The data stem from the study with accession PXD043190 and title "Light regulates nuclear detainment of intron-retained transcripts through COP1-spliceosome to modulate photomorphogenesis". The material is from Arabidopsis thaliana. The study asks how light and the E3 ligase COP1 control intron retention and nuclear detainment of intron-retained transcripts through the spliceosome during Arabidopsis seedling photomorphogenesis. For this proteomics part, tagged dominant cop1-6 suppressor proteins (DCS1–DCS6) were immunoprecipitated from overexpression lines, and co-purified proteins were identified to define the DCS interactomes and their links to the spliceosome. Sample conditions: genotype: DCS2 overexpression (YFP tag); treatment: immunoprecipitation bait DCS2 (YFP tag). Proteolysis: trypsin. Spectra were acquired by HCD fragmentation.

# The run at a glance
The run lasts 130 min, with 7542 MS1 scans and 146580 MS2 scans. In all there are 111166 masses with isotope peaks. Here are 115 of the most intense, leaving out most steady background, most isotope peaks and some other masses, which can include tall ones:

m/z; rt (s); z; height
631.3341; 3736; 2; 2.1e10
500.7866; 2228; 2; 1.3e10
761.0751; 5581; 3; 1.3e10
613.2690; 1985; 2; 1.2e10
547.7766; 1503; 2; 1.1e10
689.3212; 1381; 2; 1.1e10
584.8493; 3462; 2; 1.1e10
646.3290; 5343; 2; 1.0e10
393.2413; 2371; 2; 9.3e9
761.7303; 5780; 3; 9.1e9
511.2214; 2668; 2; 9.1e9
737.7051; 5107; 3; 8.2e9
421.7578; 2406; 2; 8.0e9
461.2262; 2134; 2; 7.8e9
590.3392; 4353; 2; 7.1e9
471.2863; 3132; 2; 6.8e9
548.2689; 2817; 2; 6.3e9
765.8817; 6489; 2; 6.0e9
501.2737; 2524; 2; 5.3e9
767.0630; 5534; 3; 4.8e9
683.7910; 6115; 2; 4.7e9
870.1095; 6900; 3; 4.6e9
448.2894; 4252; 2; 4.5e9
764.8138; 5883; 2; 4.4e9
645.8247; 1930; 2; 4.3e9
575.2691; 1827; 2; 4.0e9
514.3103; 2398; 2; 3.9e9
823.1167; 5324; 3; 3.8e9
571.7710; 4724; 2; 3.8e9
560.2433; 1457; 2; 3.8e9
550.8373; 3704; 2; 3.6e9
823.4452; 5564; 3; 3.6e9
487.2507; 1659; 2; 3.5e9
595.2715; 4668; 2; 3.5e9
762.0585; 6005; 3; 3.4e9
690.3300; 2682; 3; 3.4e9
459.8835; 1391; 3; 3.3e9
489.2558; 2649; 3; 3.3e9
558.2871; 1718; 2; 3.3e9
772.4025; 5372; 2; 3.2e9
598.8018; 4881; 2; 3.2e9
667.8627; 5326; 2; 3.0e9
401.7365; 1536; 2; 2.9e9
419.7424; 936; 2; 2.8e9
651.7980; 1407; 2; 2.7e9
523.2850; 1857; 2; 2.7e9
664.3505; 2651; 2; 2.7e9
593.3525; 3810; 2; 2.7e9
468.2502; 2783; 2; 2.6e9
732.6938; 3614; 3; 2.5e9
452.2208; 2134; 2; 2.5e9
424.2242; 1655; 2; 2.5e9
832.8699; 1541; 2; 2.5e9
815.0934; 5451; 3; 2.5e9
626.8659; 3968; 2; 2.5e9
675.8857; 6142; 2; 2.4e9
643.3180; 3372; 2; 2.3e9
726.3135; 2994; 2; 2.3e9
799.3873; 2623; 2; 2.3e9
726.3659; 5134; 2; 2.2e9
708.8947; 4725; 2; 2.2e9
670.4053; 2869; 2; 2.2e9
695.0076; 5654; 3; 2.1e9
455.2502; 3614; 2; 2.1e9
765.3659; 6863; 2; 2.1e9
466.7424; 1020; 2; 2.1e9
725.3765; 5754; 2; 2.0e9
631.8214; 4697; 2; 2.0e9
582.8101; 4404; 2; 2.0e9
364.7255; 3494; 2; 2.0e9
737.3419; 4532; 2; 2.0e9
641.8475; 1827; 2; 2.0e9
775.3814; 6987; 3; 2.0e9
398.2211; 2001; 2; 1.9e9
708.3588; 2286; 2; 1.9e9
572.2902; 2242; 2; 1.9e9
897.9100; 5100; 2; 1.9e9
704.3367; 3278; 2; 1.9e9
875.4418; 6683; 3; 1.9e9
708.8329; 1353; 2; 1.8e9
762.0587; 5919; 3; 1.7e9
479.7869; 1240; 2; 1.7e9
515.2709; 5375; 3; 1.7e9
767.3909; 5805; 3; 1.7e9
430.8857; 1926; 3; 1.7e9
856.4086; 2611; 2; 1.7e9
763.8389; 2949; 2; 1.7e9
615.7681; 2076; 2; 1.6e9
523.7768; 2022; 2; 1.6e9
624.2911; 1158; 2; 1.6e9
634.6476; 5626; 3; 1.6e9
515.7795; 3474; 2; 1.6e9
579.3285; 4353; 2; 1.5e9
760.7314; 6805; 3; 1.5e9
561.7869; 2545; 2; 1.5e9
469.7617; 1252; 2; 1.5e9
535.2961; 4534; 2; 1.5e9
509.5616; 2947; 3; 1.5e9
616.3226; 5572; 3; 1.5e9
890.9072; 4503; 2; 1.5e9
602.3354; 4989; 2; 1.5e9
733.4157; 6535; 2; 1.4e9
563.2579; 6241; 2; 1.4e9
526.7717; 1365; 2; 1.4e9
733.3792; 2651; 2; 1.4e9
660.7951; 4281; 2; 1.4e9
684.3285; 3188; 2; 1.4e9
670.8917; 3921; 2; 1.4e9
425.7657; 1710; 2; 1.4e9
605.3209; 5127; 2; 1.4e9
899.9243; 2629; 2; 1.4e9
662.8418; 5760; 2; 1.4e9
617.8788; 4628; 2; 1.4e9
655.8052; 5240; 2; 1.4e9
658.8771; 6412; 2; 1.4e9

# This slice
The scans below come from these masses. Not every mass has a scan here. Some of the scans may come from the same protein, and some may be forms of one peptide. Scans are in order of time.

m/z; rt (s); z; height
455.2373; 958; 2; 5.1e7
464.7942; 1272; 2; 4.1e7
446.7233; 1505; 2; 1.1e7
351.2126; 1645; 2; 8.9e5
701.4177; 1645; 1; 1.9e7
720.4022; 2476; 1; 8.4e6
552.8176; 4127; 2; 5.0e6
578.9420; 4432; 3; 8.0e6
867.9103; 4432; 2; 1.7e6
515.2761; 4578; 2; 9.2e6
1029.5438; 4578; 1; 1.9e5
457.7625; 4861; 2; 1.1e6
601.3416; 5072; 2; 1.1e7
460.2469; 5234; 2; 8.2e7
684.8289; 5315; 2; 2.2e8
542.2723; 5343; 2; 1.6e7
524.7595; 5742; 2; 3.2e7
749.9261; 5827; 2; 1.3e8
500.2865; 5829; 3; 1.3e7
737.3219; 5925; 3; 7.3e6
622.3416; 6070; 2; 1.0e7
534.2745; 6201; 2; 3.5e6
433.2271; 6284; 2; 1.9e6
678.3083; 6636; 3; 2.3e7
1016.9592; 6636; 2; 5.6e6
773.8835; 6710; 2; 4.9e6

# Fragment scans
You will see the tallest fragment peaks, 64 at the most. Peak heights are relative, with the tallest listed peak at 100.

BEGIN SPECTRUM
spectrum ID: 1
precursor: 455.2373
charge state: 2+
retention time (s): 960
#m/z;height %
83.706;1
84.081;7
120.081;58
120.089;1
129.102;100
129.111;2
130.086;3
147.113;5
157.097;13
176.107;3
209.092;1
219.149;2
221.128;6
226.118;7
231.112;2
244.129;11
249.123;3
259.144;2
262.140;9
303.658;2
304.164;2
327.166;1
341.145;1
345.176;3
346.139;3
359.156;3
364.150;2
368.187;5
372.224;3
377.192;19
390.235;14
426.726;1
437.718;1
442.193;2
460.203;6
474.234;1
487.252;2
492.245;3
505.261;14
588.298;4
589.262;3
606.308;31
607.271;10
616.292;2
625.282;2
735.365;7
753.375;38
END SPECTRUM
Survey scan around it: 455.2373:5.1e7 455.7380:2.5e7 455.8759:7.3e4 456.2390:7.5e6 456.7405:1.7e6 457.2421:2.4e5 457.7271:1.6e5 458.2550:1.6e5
Candidates, best first:
1. GVFTDKDK: high, 99%
Assigned peaks: 147.113 y1, 262.140 y2, 390.235 y3, 505.261 y4, 606.308 y5, 303.658 y5²⁺, 753.375 y6, 377.192 y6²⁺, 426.726 y7²⁺, 157.097 b2, 304.164 b3, 130.086 y1-NH3, 244.129 y2-H2O, 372.224 y3-H2O, 487.252 y4-H2O, 588.298 y5-H2O, 735.365 y6-H2O, 368.187 y6-H2O²⁺, 129.102 a2, 221.128 FT-CO internal, 231.112 FT-H2O internal, 249.123 FT internal, 327.166 TDK-H2O internal, 345.176 TDK internal, 346.139 FTD-H2O internal, 359.156 DKD internal, 364.150 FTD internal, 460.203 TDKD internal, 492.245 FTDK internal, 84.081 immonium K-NH3, 120.081 immonium F

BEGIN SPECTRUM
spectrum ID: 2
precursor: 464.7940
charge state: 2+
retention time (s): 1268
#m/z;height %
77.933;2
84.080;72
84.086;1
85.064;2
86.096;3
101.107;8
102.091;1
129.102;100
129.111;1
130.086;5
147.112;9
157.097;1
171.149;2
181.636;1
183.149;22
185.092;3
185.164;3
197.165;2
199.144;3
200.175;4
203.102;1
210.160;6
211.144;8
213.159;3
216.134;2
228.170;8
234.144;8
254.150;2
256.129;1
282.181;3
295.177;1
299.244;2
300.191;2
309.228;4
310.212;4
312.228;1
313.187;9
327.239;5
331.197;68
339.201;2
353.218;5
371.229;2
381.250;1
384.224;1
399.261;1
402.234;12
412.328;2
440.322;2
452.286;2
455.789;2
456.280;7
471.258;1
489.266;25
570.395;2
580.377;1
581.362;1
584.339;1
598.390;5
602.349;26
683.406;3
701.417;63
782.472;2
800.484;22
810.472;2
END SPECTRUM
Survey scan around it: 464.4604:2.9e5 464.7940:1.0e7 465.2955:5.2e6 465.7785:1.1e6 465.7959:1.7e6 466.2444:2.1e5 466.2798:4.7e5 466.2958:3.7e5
Candidates, best first:
1. KVVISAPSK: high, 99%
Assigned peaks: 147.112 y1, 234.144 y2, 331.197 y3, 402.234 y4, 489.266 y5, 602.349 y6, 701.417 y7, 800.484 y8, 228.170 b2, 327.239 b3, 440.322 b4, 598.390 b6, 782.472 b8, 129.102 y1-H2O, 130.086 y1-NH3, 216.134 y2-H2O, 313.187 y3-H2O, 384.224 y4-H2O, 471.258 y5-H2O, 584.339 y6-H2O, 683.406 y7-H2O, 210.160 b2-H2O, 211.144 b2-NH3, 309.228 b3-H2O, 310.212 b3-NH3, 580.377 b6-H2O, 581.362 b6-NH3, 101.107 a1, 200.175 a2, 299.244 a3, 412.328 a4, 570.395 a6, 455.789 p-H2O²⁺, 456.280 p-NH3²⁺, 157.097 PS-CO internal, 171.149 VV-CO internal, 185.092 PS internal, 185.164 VI-CO internal, 199.144 VV internal, 213.159 VI internal, 256.129 SAP internal, 282.181 VIS-H2O internal, 300.191 VIS internal, 312.228 VVI internal, 371.229 VISA internal, 399.261 VVIS internal, 84.080 immonium K-NH3, 86.096 immonium L/I

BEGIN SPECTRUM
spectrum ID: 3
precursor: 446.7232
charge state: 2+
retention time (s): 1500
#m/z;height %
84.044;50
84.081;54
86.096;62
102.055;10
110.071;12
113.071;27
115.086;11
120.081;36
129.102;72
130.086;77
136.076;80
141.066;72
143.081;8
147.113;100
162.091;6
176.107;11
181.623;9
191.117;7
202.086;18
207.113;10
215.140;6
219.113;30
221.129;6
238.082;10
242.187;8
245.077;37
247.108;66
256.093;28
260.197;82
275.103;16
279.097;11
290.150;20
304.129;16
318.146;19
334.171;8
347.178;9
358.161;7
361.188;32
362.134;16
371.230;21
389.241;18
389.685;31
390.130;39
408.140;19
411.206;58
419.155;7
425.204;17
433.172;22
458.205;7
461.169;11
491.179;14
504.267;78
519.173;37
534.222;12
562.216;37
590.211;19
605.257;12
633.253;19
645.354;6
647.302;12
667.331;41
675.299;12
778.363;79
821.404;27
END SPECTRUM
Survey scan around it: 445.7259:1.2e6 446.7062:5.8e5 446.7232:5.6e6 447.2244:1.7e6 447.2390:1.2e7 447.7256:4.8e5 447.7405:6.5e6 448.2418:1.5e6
Candidates, best first:
1. AAT[-18.0106]YDEIK: fairly high, 90%
Assigned peaks: 147.113 y1, 260.197 y2, 389.241 y3, 504.267 y4, 667.331 y5, 334.171 y5²⁺, 821.404 y7, 411.206 y7²⁺, 143.081 b2, 633.253 b6, 129.102 y1-H2O, 130.086 y1-NH3, 242.187 y2-H2O, 371.230 y3-H2O, 115.086 a2, 605.257 a6, 318.146 AT[-18.0106]Y internal, 358.161 DEI internal, 362.134 T[-18.0106]YD internal, 390.130 YDE-H2O internal, 408.140 YDE internal, 433.172 AT[-18.0106]YD internal, 491.179 T[-18.0106]YDE internal, 84.044 immonium E-H2O, 84.081 immonium K-NH3, 86.096 immonium L/I, 102.055 immonium E, 136.076 immonium Y

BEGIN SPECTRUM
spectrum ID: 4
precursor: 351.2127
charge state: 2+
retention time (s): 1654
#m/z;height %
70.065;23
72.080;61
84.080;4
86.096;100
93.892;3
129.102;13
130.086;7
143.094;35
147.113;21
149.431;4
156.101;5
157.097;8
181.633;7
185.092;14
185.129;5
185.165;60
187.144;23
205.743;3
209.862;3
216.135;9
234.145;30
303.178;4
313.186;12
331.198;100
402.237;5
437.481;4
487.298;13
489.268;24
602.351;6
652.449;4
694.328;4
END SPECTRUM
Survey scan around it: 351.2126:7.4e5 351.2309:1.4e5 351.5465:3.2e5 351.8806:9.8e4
Against scan 2, this peptide measures about 227.16 Da lighter. Recurring here: that scan's y1, y2, y3, y4, y5 and y6.
Candidates, best first:
1. VISAPSK: high, 99%
Assigned peaks: 147.113 y1, 234.145 y2, 331.198 y3, 402.237 y4, 489.268 y5, 602.351 y6, 129.102 y1-H2O, 130.086 y1-NH3, 216.135 y2-H2O, 313.186 y3-H2O, 185.165 a2, 157.097 PS-CO internal, 185.092 PS internal, 70.065 immonium P, 72.080 immonium V, 84.080 immonium K-NH3, 86.096 immonium L/I

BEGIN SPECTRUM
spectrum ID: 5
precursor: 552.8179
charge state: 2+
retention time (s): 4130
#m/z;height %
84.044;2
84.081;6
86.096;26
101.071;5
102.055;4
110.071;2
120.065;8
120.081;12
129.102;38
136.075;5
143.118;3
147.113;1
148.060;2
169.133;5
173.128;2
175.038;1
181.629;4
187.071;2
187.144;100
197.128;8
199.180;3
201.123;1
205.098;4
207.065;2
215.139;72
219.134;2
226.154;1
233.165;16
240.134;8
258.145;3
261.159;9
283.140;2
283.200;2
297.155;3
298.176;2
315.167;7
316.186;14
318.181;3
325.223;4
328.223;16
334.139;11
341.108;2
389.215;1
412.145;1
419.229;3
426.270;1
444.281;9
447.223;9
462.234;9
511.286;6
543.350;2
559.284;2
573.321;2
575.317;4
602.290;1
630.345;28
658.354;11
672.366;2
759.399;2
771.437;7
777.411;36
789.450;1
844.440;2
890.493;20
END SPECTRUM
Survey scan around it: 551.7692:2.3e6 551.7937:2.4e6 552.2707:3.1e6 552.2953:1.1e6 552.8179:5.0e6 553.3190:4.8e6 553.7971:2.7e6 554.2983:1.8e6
Candidates, best first:
1. TLLFGEKPVT: high, 99%
Assigned peaks: 120.065 y1, 219.134 y2, 316.186 y3, 444.281 y4, 573.321 y5, 630.345 y6, 777.411 y7, 890.493 y8, 215.139 b2, 328.223 b3, 789.450 b7, 102.055 y1-H2O, 201.123 y2-H2O, 298.176 y3-H2O, 426.270 y4-H2O, 759.399 y7-H2O, 197.128 b2-H2O, 771.437 b7-H2O, 187.144 a2, 187.071 GE internal, 205.098 FG internal, 226.154 KP internal, 233.165 LF-CO internal, 240.134 EK-H2O internal, 258.145 EK internal, 261.159 LF internal, 297.155 GEK-H2O internal, 315.167 GEK internal, 318.181 LFG internal, 325.223 KPV internal, 334.139 FGE internal, 447.223 LFGE internal, 462.234 FGEK internal, 84.044 immonium E-H2O, 84.081 immonium K-NH3, 86.096 immonium L/I, 120.081 immonium F

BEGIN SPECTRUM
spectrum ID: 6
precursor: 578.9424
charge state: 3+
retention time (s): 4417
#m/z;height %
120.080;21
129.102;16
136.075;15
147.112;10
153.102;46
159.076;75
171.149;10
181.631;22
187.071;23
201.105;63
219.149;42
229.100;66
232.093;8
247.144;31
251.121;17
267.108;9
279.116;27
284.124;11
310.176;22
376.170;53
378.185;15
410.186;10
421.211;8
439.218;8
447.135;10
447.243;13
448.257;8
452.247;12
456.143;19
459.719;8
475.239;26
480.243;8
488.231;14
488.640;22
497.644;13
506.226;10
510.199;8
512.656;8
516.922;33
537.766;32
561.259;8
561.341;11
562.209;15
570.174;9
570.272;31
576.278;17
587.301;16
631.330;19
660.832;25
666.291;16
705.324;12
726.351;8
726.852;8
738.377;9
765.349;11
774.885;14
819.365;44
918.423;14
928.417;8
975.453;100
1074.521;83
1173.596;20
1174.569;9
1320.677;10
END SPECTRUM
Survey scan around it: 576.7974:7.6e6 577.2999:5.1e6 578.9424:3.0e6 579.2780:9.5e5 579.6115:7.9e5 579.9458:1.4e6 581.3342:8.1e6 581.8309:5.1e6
Candidates, best first:
1. DAPMFVVGVNEHEYK: high, 99%
Assigned peaks: 147.112 y1, 310.176 y2, 439.218 y3, 576.278 y4, 705.324 y5, 819.365 y6, 410.186 y6²⁺, 918.423 y7, 459.719 y7²⁺, 975.453 y8, 488.231 y8²⁺, 1074.521 y9, 537.766 y9²⁺, 1173.596 y10, 587.301 y10²⁺, 660.832 y11²⁺, 726.351 y12²⁺, 774.885 y13²⁺, 516.922 y13³⁺, 187.071 b2, 284.124 b3, 129.102 y1-H2O, 421.211 y3-H2O, 159.076 a2, 201.105 PM-CO internal, 219.149 FV-CO internal, 229.100 PM internal, 247.144 FV internal, 251.121 MF-CO internal, 267.108 EH internal, 279.116 MF internal, 376.170 PMF internal, 378.185 MFV internal, 475.239 PMFV internal, 631.330 PMFVVG internal, 120.080 immonium F, 136.075 immonium Y, 726.852 y12²⁺ isotope

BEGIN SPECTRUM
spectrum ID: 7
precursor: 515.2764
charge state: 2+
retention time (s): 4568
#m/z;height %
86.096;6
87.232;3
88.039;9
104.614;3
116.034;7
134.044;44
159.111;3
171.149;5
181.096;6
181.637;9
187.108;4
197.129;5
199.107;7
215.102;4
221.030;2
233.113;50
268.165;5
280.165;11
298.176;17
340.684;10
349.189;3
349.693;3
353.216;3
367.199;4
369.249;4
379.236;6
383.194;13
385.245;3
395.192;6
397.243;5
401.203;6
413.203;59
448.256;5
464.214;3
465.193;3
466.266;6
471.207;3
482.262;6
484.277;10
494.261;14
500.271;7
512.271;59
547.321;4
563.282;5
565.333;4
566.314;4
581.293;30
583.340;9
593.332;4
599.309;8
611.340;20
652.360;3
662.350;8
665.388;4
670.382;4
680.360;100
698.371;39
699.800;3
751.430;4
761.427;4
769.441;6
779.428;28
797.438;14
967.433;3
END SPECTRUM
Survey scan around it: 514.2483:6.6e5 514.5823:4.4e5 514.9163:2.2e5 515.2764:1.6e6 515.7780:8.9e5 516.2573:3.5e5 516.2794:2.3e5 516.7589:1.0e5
Candidates, best first:
1. VPTVDVSVVD: high, 98%
Assigned peaks: 134.044 y1, 233.113 y2, 197.129 b2, 298.176 b3, 397.243 b4, 512.271 b5, 611.340 b6, 698.371 b7, 797.438 b8, 116.034 y1-H2O, 215.102 y2-H2O, 401.203 y4-H2O, 500.271 y5-H2O, 280.165 b3-H2O, 379.236 b4-H2O, 494.261 b5-H2O, 593.332 b6-H2O, 680.360 b7-H2O, 779.428 b8-H2O, 369.249 a4, 484.277 a5, 583.340 a6, 769.441 a8, 159.111 VS-CO internal, 181.096 PT-H2O internal, 187.108 VS internal, 199.107 PT internal, 385.245 VSVV internal, 413.203 PTVD internal, 88.039 immonium D

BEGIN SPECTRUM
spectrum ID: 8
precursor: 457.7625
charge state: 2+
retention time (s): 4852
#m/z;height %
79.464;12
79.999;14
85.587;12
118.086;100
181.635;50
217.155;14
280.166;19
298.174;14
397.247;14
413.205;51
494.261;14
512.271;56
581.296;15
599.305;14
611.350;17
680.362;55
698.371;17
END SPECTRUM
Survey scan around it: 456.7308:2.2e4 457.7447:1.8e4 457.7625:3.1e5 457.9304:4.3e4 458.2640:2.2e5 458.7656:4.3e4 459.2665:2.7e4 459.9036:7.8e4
Against scan 7, the neutral mass is about 115.03 Da lighter. The peaks in common include scan 7's b3, b4, b5 and b7. Shifted by that mass: that scan's y2 to 118.086 (y1 here).
Candidates, best first:
1. VPTVDVSVV: high, 98%
Assigned peaks: 118.086 y1, 217.155 y2, 298.174 b3, 397.247 b4, 512.271 b5, 698.371 b7, 280.166 b3-H2O, 494.261 b5-H2O, 680.362 b7-H2O, 413.205 PTVD internal, 599.305 PTVDVS internal

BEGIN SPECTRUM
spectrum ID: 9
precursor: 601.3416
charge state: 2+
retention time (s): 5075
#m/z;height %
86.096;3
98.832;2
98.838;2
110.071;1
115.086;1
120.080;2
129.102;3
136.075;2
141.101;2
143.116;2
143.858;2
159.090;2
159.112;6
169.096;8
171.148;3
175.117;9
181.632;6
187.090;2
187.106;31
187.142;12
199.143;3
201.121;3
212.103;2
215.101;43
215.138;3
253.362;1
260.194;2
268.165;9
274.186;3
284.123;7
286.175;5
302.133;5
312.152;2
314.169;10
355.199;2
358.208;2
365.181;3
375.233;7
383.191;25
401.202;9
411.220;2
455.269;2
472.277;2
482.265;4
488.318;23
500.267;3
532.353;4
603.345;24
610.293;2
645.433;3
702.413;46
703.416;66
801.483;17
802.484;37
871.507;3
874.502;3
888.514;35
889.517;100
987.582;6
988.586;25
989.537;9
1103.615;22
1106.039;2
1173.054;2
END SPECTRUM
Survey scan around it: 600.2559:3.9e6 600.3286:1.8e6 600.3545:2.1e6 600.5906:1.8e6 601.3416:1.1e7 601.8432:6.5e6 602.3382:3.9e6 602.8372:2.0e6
Candidates, best first:
1. VDVSVVDLTVR: high, 99%
Assigned peaks: 175.117 y1, 274.186 y2, 375.233 y3, 488.318 y4, 603.345 y5, 702.413 y6, 801.483 y7, 888.514 y8, 987.582 y9, 215.101 b2, 314.169 b3, 401.202 b4, 500.267 b5, 358.208 y3-NH3, 383.191 b4-H2O, 482.265 b5-H2O, 187.106 a2, 286.175 a3, 472.277 a5, 171.148 VV-CO internal, 187.142 LT-CO internal, 199.143 VV internal, 201.121 TV internal, 215.138 LT internal, 284.123 DVS-H2O internal, 302.133 DVS internal, 86.096 immonium L/I

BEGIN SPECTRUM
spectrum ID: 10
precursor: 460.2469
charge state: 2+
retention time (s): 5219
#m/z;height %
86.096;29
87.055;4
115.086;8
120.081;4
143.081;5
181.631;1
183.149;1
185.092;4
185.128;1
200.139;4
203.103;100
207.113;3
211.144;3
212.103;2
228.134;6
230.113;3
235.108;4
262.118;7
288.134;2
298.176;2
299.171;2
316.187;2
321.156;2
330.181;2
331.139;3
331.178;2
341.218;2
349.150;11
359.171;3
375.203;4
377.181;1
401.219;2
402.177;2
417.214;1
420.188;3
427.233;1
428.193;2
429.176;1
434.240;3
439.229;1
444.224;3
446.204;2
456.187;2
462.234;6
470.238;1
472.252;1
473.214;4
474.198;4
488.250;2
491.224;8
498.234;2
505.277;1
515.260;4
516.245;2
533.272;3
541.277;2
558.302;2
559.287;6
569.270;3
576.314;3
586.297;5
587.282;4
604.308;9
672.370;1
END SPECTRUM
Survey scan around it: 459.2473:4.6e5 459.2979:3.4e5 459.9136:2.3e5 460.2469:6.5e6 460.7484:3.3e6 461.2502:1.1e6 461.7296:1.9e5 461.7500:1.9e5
Candidates, best first:
1. AASFNIIPS: high, 99%
Assigned peaks: 203.103 y2, 316.187 y3, 143.081 b2, 230.113 b3, 377.181 b4, 491.224 b5, 604.308 b6, 185.092 y2-H2O, 298.176 y3-H2O, 672.370 y6-H2O, 212.103 b3-H2O, 359.171 b4-H2O, 473.214 b5-H2O, 474.198 b5-NH3, 586.297 b6-H2O, 587.282 b6-NH3, 115.086 a2, 576.314 a6, 183.149 IP-CO internal, 200.139 NI-CO internal, 207.113 SF-CO internal, 211.144 IP internal, 228.134 NI internal, 235.108 SF internal, 262.118 FN internal, 331.139 SFN-H2O internal, 341.218 NII internal, 349.150 SFN internal, 375.203 FNI internal, 420.188 ASFN internal, 462.234 SFNI internal, 86.096 immonium L/I, 87.055 immonium N, 120.081 immonium F

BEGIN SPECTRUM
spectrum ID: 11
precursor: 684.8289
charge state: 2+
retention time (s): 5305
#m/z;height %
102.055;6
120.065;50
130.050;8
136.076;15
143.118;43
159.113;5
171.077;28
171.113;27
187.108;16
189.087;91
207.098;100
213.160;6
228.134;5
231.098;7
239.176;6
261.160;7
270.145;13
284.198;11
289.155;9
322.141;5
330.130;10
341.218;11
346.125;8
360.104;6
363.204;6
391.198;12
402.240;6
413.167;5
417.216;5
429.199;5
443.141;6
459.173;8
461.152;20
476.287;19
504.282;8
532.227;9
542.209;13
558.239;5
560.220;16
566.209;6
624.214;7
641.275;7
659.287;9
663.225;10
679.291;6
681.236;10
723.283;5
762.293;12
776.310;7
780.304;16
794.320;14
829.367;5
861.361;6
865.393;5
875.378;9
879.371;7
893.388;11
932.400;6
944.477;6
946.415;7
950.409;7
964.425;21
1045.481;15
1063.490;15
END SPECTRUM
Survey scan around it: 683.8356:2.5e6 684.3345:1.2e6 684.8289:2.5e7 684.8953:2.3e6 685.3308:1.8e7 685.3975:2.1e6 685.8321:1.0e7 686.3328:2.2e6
Candidates, best first:
1. GILGYTEDDVVST: high, 99%
Assigned peaks: 120.065 y1, 207.098 y2, 171.113 b2, 284.198 b3, 341.218 b4, 504.282 b5, 964.425 b9, 1063.490 b10, 102.055 y1-H2O, 189.087 y2-H2O, 946.415 b9-H2O, 1045.481 b10-H2O, 143.118 a2, 476.287 a5, 159.113 VS-CO internal, 187.108 VS internal, 231.098 TE internal, 322.141 GYT internal, 330.130 DDV internal, 346.125 TED internal, 360.104 EDD internal, 429.199 DDVV internal, 459.173 EDDV internal, 461.152 TEDD internal, 136.076 immonium Y

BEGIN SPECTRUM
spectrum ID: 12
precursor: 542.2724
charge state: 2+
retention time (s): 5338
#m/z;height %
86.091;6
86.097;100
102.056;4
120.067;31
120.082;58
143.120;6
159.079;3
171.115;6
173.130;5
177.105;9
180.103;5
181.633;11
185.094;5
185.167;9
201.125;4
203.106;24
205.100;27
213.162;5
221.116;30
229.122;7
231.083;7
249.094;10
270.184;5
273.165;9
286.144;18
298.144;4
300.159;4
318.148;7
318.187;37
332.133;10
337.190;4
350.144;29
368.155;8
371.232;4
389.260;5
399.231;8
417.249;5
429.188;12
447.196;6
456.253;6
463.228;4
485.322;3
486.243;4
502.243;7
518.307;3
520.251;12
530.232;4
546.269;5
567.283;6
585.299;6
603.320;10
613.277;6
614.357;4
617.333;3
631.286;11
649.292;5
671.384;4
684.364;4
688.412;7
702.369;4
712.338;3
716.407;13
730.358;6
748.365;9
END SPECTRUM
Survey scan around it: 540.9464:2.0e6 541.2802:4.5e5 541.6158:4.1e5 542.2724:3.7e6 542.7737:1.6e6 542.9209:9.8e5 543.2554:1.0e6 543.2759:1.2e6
Candidates, best first:
1. FGIVEGLM[+15.9949]TT: high, 99%
Assigned peaks: 120.067 y1, 221.116 y2, 368.155 y3, 205.100 b2, 318.187 b3, 417.249 b4, 603.320 b6, 716.407 b7, 102.056 y1-H2O, 203.106 y2-H2O, 350.144 y3-H2O, 463.228 y4-H2O, 520.251 y5-H2O, 649.292 y6-H2O, 748.365 y7-H2O, 177.105 a2, 389.260 a4, 688.412 a7, 143.120 GI-CO internal, 171.115 GI internal, 185.167 IV-CO internal, 201.125 VE-CO internal, 213.162 IV internal, 229.122 VE internal, 231.083 M[+15.9949]T-H2O internal, 249.094 M[+15.9949]T internal, 270.184 GIV internal, 286.144 VEG internal, 300.159 EGL internal, 399.231 GIVE internal, 447.196 EGLM[+15.9949] internal, 86.097 immonium L/I, 120.082 immonium F

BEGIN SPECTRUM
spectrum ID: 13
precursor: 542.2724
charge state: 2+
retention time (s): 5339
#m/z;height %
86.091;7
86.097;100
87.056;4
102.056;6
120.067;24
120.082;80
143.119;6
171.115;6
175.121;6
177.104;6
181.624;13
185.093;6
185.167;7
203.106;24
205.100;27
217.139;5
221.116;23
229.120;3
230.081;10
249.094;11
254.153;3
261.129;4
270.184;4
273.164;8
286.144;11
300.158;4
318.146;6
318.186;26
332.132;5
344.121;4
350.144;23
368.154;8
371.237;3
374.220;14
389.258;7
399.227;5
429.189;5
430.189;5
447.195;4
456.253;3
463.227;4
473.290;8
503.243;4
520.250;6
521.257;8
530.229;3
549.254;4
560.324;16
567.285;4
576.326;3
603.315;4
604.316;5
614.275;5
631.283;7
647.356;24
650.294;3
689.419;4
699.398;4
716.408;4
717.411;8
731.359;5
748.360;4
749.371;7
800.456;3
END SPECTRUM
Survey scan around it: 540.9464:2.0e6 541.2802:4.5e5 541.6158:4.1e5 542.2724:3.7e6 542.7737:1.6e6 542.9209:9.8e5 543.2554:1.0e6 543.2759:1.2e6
Same precursor as scan 12 and at about the same time. The peaks in common include that scan's b2, b3, b7, y1, y2 and y3.
Candidates, best first:
1. FGIVEGLM[+15.9949]TT: high, 99%
Assigned peaks: 120.067 y1, 221.116 y2, 368.154 y3, 205.100 b2, 318.186 b3, 716.408 b7, 102.056 y1-H2O, 203.106 y2-H2O, 350.144 y3-H2O, 463.227 y4-H2O, 520.250 y5-H2O, 748.360 y7-H2O, 177.104 a2, 143.119 GI-CO internal, 171.115 GI internal, 229.120 VE internal, 249.094 M[+15.9949]T internal, 261.129 LM[+15.9949] internal, 270.184 GIV internal, 286.144 VEG internal, 300.158 EGL internal, 399.227 GIVE internal, 447.195 EGLM[+15.9949] internal, 86.097 immonium L/I, 120.082 immonium F

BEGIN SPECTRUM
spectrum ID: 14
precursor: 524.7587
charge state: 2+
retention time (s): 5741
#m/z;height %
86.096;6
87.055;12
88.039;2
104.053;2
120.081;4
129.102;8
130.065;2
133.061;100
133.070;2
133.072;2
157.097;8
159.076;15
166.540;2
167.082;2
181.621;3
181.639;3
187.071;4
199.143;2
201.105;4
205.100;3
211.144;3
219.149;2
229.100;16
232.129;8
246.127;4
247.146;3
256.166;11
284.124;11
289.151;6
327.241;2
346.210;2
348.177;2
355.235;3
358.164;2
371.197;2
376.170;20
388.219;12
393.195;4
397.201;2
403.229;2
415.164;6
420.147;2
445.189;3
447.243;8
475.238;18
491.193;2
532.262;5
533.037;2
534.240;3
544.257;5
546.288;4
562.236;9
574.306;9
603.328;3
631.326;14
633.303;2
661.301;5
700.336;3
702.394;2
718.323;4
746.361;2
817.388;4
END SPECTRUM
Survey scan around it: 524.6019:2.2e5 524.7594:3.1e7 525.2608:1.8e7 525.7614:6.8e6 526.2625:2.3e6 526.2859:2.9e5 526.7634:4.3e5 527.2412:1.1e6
Compared with scan 6, the neutral mass is about 686.30 Da lighter. Recurring here: that scan's b2 and b3. Shifted by that mass: scan 6's y6 to 133.061 (y1 here), y8 to 289.151 (y3 here), y9 to 388.219 (y4 here).
Candidates, best first:
1. DAPMFVVGVN: high, 99%
Assigned peaks: 133.061 y1, 232.129 y2, 289.151 y3, 388.219 y4, 187.071 b2, 284.124 b3, 415.164 b4, 562.236 b5, 661.301 b6, 817.388 b8, 88.039 a1, 159.076 a2, 534.240 a5, 633.303 a6, 129.102 VG-CO internal, 157.097 VG internal, 199.143 VV internal, 201.105 PM-CO internal, 219.149 FV-CO internal, 229.100 PM internal, 247.146 FV internal, 256.166 VVG internal, 346.210 FVV internal, 355.235 VVGV internal, 376.170 PMF internal, 475.238 PMFV internal, 574.306 PMFVV internal, 631.326 PMFVVG internal, 87.055 immonium N, 104.053 immonium M, 120.081 immonium F

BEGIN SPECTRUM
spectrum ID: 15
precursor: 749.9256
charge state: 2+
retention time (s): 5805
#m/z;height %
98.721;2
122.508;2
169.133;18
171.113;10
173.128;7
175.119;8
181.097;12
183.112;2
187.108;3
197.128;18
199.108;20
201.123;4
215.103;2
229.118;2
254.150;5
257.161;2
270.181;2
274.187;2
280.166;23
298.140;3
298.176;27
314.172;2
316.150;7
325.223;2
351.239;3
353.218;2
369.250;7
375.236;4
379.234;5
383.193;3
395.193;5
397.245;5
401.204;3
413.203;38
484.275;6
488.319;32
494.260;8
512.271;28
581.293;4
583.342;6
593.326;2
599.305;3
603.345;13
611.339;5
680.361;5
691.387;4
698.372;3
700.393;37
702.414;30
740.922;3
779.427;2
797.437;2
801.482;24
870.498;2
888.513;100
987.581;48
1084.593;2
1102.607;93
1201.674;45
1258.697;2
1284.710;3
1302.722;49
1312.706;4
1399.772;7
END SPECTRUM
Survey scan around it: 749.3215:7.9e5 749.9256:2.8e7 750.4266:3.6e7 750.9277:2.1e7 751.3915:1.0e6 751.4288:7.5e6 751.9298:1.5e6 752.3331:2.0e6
Relative to scan 9, this peptide measures about 297.17 Da heavier. Recurring here: that scan's y2, y3, y4, y5, y6, y7, y8 and y9. Shifted by that mass: that scan's b2 to 512.271 (b5 here), b3 to 611.339 (b6 here), b4 to 698.372 (b7 here), b5 to 797.437 (b8 here).
Candidates, best first:
1. VPTVDVSVVDLTVR: high, 99%
Assigned peaks: 175.119 y1, 274.187 y2, 375.236 y3, 488.319 y4, 603.345 y5, 702.414 y6, 801.482 y7, 888.513 y8, 987.581 y9, 1102.607 y10, 1201.674 y11, 1302.722 y12, 1399.772 y13, 700.393 y13²⁺, 197.128 b2, 298.176 b3, 397.245 b4, 512.271 b5, 611.339 b6, 698.372 b7, 797.437 b8, 257.161 y2-NH3, 870.498 y8-H2O, 1084.593 y10-H2O, 1284.710 y12-H2O, 691.387 y13-H2O²⁺, 280.166 b3-H2O, 379.234 b4-H2O, 494.260 b5-H2O, 593.326 b6-H2O, 680.361 b7-H2O, 779.427 b8-H2O, 169.133 a2, 270.181 a3, 369.250 a4, 484.275 a5, 583.342 a6, 740.922 p-H2O²⁺, 171.113 PT-CO internal, 173.128 TV-CO internal, 181.097 PT-H2O internal, 183.112 TV-H2O internal, 187.108 VS internal, 199.108 PT internal, 201.123 TV internal, 215.103 VD internal, 229.118 DL internal, 298.140 TVD-H2O internal, 314.172 VDV internal, 316.150 TVD internal, 401.204 VDVS internal, 413.203 PTVD internal, 599.305 PTVDVS internal

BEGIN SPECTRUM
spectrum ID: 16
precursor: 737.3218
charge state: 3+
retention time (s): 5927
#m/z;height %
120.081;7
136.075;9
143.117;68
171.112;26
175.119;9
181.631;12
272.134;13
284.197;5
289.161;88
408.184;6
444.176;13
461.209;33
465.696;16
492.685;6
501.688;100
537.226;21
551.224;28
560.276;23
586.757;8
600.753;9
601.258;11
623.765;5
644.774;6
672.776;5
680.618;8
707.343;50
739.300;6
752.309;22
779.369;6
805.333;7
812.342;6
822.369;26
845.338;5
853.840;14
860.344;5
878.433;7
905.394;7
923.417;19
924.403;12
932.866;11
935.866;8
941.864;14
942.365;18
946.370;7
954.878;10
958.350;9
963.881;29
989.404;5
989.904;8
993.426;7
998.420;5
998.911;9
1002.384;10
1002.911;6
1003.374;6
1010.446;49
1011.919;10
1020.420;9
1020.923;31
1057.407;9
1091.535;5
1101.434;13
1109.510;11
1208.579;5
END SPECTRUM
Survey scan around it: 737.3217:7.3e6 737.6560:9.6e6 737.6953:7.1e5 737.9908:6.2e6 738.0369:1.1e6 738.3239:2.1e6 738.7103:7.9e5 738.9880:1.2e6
Candidates, best first:
1. GILGYTEDDVVSTDFVGDNR with a calcium ion in place of two protons (+37.947 Da); the site is not settled: fairly high, 90%
Assigned peaks: 175.119 y1, 289.161 y2, 461.209 y4, 560.276 y5, 707.343 y6, 822.369 y7, 923.417 y8, 1010.446 y9, 1109.510 y10, 1208.579 y11, 853.840 y15²⁺, 963.881 y17²⁺, 1020.420 y18²⁺, 680.618 y18³⁺, 171.112 b2, 284.197 b3, 1002.384 b9, 1101.434 b10, 272.134 y2-NH3, 444.176 y4-NH3, 805.333 y7-NH3, 905.394 y8-H2O, 993.426 y9-NH3, 845.338 y15-NH3²⁺, 954.878 y17-H2O²⁺, 1011.919 y18-NH3²⁺, 143.117 a2, 120.081 immonium F, 136.075 immonium Y

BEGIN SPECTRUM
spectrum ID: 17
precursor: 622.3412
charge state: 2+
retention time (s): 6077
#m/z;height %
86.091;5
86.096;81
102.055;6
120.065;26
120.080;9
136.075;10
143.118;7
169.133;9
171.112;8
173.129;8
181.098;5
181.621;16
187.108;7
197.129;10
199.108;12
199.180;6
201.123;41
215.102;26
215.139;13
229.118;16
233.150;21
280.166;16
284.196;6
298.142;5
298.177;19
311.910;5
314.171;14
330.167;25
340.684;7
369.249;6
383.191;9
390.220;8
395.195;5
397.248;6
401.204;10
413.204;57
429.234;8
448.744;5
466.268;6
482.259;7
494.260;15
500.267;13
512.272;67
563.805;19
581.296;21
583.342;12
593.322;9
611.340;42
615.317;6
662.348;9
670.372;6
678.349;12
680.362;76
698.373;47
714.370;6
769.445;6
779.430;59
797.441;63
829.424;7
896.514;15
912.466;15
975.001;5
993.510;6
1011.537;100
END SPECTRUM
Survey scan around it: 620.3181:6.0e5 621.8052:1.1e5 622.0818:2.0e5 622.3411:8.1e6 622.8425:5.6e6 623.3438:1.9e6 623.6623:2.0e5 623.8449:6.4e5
Compared with scan 7, the neutral mass is about 214.13 Da heavier. The peaks in common include scan 7's b2, b3, b4, b5, b6, b7 and b8.
Candidates, best first:
1. VPTVDVSVVDLT: high, 98%
Assigned peaks: 120.065 y1, 233.150 y2, 197.129 b2, 298.177 b3, 397.248 b4, 512.272 b5, 611.340 b6, 698.373 b7, 797.441 b8, 896.514 b9, 1011.537 b10, 102.055 y1-H2O, 215.139 y2-H2O, 330.167 y3-H2O, 429.234 y4-H2O, 829.424 y8-H2O, 280.166 b3-H2O, 494.260 b5-H2O, 680.362 b7-H2O, 779.430 b8-H2O, 169.133 a2, 369.249 a4, 583.342 a6, 769.445 a8, 171.112 PT-CO internal, 173.129 TV-CO internal, 181.098 PT-H2O internal, 187.108 VS internal, 199.108 PT internal, 201.123 TV internal, 215.102 VD internal, 229.118 DL internal, 314.171 VDV internal, 401.204 VDVS internal, 413.204 PTVD internal, 86.096 immonium L/I

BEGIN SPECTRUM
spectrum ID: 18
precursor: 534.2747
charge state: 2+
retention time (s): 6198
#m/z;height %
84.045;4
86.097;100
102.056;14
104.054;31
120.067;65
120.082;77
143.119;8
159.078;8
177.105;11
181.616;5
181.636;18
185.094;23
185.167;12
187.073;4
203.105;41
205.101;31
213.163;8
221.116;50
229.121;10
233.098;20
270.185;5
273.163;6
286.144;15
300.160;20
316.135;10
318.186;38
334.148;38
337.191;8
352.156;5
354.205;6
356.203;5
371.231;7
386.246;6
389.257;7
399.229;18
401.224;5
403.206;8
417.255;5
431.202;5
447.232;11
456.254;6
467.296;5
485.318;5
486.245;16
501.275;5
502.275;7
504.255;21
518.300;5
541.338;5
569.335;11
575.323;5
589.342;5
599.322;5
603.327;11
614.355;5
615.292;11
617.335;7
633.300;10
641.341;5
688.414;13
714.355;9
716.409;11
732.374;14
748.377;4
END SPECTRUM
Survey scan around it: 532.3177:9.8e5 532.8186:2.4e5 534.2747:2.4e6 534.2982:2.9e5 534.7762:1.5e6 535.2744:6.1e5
Against scan 12, this peptide measures about 16.00 Da lighter. The peaks in common include that scan's b2, b3, b4, b6, b7, y1 and y2. Moved by the same mass: scan 12's y3 to 352.156.
Candidates, best first:
1. FGIVEGLMTT: high, 99%
Assigned peaks: 120.067 y1, 221.116 y2, 352.156 y3, 205.101 b2, 318.186 b3, 417.255 b4, 603.327 b6, 716.409 b7, 102.056 y1-H2O, 203.105 y2-H2O, 334.148 y3-H2O, 447.232 y4-H2O, 504.255 y5-H2O, 633.300 y6-H2O, 732.374 y7-H2O, 177.105 a2, 389.257 a4, 575.323 a6, 688.414 a7, 159.078 EG-CO internal, 185.167 IV-CO internal, 187.073 EG internal, 213.163 IV internal, 229.121 VE internal, 233.098 MT internal, 270.185 GIV internal, 286.144 VEG internal, 300.160 EGL internal, 399.229 GIVE internal, 403.206 GLMT internal, 431.202 EGLM internal, 84.045 immonium E-H2O, 86.097 immonium L/I, 104.054 immonium M, 120.082 immonium F

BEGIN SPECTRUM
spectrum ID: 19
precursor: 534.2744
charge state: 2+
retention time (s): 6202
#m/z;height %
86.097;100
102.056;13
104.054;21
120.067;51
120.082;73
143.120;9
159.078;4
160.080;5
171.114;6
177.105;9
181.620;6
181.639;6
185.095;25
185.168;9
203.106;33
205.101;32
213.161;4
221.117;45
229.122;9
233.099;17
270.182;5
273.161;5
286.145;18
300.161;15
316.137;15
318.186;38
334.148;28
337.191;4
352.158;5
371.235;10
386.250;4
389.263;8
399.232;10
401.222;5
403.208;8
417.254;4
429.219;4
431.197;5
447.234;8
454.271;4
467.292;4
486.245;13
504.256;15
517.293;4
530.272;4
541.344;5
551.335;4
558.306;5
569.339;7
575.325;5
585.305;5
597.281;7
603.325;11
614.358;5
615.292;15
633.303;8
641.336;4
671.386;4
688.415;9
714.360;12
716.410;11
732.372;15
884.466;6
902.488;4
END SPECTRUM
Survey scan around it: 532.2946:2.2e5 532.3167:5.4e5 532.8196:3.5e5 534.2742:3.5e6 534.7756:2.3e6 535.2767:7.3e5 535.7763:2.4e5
The same precursor as scan 18 and at about the same time. The peaks in common include that scan's b2, b3, b4, b6, b7, y1, y2 and y3.
Candidates, best first:
1. FGIVEGLMTT: high, 99%
Assigned peaks: 120.067 y1, 221.117 y2, 352.158 y3, 205.101 b2, 318.186 b3, 417.254 b4, 603.325 b6, 716.410 b7, 102.056 y1-H2O, 203.106 y2-H2O, 334.148 y3-H2O, 447.234 y4-H2O, 504.256 y5-H2O, 633.303 y6-H2O, 732.372 y7-H2O, 902.488 y9-H2O, 585.305 b6-H2O, 177.105 a2, 389.263 a4, 575.325 a6, 688.415 a7, 143.120 GI-CO internal, 171.114 GI internal, 185.168 IV-CO internal, 213.161 IV internal, 229.122 VE internal, 233.099 MT internal, 286.145 VEG internal, 300.161 EGL internal, 399.232 GIVE internal, 403.208 GLMT internal, 86.097 immonium L/I, 104.054 immonium M, 120.082 immonium F

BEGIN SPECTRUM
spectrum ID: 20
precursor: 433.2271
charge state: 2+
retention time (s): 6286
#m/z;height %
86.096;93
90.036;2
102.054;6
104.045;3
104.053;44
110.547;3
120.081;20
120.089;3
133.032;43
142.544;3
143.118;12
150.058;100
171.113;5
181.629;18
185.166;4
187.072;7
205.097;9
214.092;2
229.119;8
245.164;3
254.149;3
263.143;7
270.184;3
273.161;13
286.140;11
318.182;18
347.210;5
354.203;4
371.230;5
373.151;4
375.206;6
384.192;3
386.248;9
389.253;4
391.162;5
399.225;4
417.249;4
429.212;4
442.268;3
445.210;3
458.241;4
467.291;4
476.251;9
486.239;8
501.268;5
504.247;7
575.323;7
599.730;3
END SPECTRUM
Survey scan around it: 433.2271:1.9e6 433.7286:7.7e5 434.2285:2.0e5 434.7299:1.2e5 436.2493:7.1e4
Against scan 19, the neutral mass is about 202.09 Da lighter. The peaks in common include scan 19's b2, b3 and b4. Moved by the same mass: that scan's y3 to 150.058 (y1 here).
Candidates, best first:
1. FGIVEGLM: fairly high, 95%
Assigned peaks: 150.058 y1, 263.143 y2, 205.097 b2, 318.182 b3, 417.249 b4, 389.253 a4, 143.118 GI-CO internal, 171.113 GI internal, 187.072 EG internal, 229.119 VE internal, 270.184 GIV internal, 286.140 VEG internal, 399.225 GIVE internal, 86.096 immonium L/I, 102.054 immonium E, 104.053 immonium M, 120.081 immonium F

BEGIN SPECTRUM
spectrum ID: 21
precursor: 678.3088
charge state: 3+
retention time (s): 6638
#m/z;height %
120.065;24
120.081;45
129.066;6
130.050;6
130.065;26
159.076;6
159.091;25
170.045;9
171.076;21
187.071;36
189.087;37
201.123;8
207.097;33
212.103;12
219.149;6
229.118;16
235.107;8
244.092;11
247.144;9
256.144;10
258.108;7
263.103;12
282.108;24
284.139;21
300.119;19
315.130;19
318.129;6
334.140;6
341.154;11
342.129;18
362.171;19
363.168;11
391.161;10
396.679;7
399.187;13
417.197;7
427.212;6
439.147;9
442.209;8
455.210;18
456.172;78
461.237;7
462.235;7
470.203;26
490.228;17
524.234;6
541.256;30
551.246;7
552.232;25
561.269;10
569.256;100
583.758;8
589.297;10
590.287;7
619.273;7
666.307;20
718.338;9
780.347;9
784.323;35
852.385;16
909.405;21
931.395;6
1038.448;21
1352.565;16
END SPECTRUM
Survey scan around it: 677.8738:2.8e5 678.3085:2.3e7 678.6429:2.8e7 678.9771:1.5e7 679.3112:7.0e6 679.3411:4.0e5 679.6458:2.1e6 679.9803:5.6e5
Candidates, best first:
1. NPEDIPWGEAGADFVVEST: high, 99%
Assigned peaks: 120.065 y1, 207.097 y2, 212.103 b2, 456.172 b4, 569.256 b5, 666.307 b6, 852.385 b7, 909.405 b8, 1038.448 b9, 1352.565 b13, 189.087 y2-H2O, 318.129 y3-H2O, 417.197 y4-H2O, 439.147 b4-NH3, 551.246 b5-H2O, 552.232 b5-NH3, 541.256 a5, 129.066 AG internal, 159.076 GE-CO internal, 187.071 GE internal, 201.123 DI-CO internal, 219.149 FV-CO internal, 229.118 DI internal, 235.107 DF-CO internal, 244.092 GAD internal, 247.144 FV internal, 256.144 PW-CO internal, 258.108 GEA internal, 263.103 DF internal, 284.139 PW internal, 315.130 GEAG internal, 334.140 ADF internal, 342.129 PED internal, 362.171 DFV internal, 391.161 GADF internal, 455.210 PEDI internal, 461.237 DFVV internal, 470.203 PWGE internal, 120.081 immonium F, 159.091 immonium W

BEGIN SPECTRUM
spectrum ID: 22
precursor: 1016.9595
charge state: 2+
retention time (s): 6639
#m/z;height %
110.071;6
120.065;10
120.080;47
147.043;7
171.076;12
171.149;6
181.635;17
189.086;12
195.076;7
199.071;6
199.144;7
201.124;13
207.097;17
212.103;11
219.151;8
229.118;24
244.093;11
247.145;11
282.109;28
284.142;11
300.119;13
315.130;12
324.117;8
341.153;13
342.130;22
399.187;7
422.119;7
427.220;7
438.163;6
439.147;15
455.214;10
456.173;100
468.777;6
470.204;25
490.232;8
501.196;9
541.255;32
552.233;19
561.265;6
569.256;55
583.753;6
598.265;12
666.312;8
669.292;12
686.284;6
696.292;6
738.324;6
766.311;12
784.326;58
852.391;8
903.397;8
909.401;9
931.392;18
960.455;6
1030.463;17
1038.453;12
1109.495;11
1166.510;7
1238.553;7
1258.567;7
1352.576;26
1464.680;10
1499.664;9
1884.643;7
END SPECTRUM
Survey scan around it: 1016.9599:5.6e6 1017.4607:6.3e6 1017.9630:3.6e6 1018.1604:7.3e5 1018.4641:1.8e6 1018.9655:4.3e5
The same neutral mass as scan 21, in a different charge state and at about the same time. Shared peaks include that scan's b5, b6, b7, b8, b9, b13, y1 and y2.
Candidates, best first:
1. NPEDIPWGEAGADFVVEST: high, 99%
Assigned peaks: 120.065 y1, 207.097 y2, 1464.680 y14, 212.103 b2, 456.173 b4, 569.256 b5, 666.312 b6, 852.391 b7, 909.401 b8, 1038.453 b9, 1109.495 b10, 1166.510 b11, 1352.576 b13, 189.086 y2-H2O, 195.076 b2-NH3, 324.117 b3-NH3, 438.163 b4-H2O, 439.147 b4-NH3, 552.233 b5-NH3, 171.149 VV-CO internal, 199.144 VV internal, 201.124 DI-CO internal, 219.151 FV-CO internal, 229.118 DI internal, 244.093 GAD internal, 247.145 FV internal, 284.142 PW internal, 315.130 GEAG internal, 342.130 PED internal, 455.214 PEDI internal, 470.204 PWGE internal, 598.265 PWGEAG internal, 120.080 immonium F

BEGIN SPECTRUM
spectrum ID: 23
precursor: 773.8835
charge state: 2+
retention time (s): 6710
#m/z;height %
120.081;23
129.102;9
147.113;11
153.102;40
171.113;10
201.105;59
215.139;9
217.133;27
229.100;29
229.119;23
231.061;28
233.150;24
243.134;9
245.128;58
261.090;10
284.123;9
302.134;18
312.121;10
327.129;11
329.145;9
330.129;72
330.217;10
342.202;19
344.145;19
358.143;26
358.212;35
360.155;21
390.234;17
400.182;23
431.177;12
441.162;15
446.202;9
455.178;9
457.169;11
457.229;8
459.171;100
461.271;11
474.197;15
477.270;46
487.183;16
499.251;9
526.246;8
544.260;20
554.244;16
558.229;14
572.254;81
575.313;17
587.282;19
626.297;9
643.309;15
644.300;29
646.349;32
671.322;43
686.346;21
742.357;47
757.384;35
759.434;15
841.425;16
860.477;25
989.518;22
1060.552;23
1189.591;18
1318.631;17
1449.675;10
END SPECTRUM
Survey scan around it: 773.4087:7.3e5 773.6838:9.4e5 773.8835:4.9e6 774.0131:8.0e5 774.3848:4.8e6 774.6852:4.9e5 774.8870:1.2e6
Candidates, best first:
1. DDVELVAVNDPFIT: high, 99%
Assigned peaks: 233.150 y2, 477.270 y4, 231.061 b2, 330.129 b3, 459.171 b4, 572.254 b5, 671.322 b6, 742.357 b7, 841.425 b8, 215.139 y2-H2O, 312.121 b3-H2O, 441.162 b4-H2O, 554.244 b5-H2O, 302.134 a3, 431.177 a4, 544.260 a5, 327.129 NDP internal, 329.145 VND internal, 342.202 VEL internal, 344.145 DVE internal, 358.212 PFI internal, 360.155 DPF internal, 400.182 AVND internal, 457.229 DVEL internal, 474.197 NDPF internal, 120.081 immonium F

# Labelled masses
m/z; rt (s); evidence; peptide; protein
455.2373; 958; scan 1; GVFTDKDK; GAPC2 (or a close relative)
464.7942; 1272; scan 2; KVVISAPSK; GAPC2 (or a close relative)
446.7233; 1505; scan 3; AAT[-18.0106]YDEIK; GAPC2 (or a close relative)
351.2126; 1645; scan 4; VISAPSK; GAPC2 (or a close relative)
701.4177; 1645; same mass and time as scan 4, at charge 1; VISAPSK; GAPC2 (or a close relative)
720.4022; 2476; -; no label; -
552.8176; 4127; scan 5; TLLFGEKPVT; GAPC2 (or a close relative)
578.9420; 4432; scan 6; DAPMFVVGVNEHEYK; GAPC2 (or a close relative)
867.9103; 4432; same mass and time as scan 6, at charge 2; DAPMFVVGVNEHEYK; GAPC2 (or a close relative)
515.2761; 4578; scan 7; VPTVDVSVVD; GAPC2 (or a close relative)
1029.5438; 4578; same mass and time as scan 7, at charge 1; VPTVDVSVVD; GAPC2 (or a close relative)
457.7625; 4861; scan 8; VPTVDVSVV; GAPC2 (or a close relative)
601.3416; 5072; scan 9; VDVSVVDLTVR; GAPC2 (or a close relative)
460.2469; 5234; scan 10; AASFNIIPS; GAPC2 (or a close relative)
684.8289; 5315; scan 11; GILGYTEDDVVST; GAPC2 (or a close relative)
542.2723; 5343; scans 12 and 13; FGIVEGLM[+15.9949]TT; GAPC2 (or a close relative)
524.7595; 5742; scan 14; DAPMFVVGVN; GAPC2 (or a close relative)
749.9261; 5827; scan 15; VPTVDVSVVDLTVR; GAPC2 (or a close relative)
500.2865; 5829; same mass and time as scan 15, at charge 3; VPTVDVSVVDLTVR; GAPC2 (or a close relative)
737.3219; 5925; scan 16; GILGYTEDDVVSTDFVGDNR + a calcium ion in place of two protons (+37.947 Da) (site open); GAPC2 (or a close relative)
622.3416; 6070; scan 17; VPTVDVSVVDLT; GAPC2 (or a close relative)
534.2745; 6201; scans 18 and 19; FGIVEGLMTT; GAPC2 (or a close relative)
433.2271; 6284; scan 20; FGIVEGLM; GAPC2 (or a close relative)
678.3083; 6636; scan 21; NPEDIPWGEAGADFVVEST; GAPC2
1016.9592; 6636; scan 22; NPEDIPWGEAGADFVVEST; GAPC2
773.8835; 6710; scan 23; DDVELVAVNDPFIT; GAPC2 (or a close relative)

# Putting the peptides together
- Scans 1, 2, 3, 4, 5, 6, 7, 8, 9, 10, 11, 12, 13, 14, 15, 16, 17, 18, 19, 20, 21, 22 and 23: 19 peptides of Glyceraldehyde-3-phosphate dehydrogenase GAPC2, cytosolic (GAPC2, Q9FX54). These scans cover residues 28-41, 70-79, 85-111, 122-145, 172-181, 205-213, 239-252, 256-263 and 276-295 of its 338 residues. 18 of the peptides could also come from a close relative.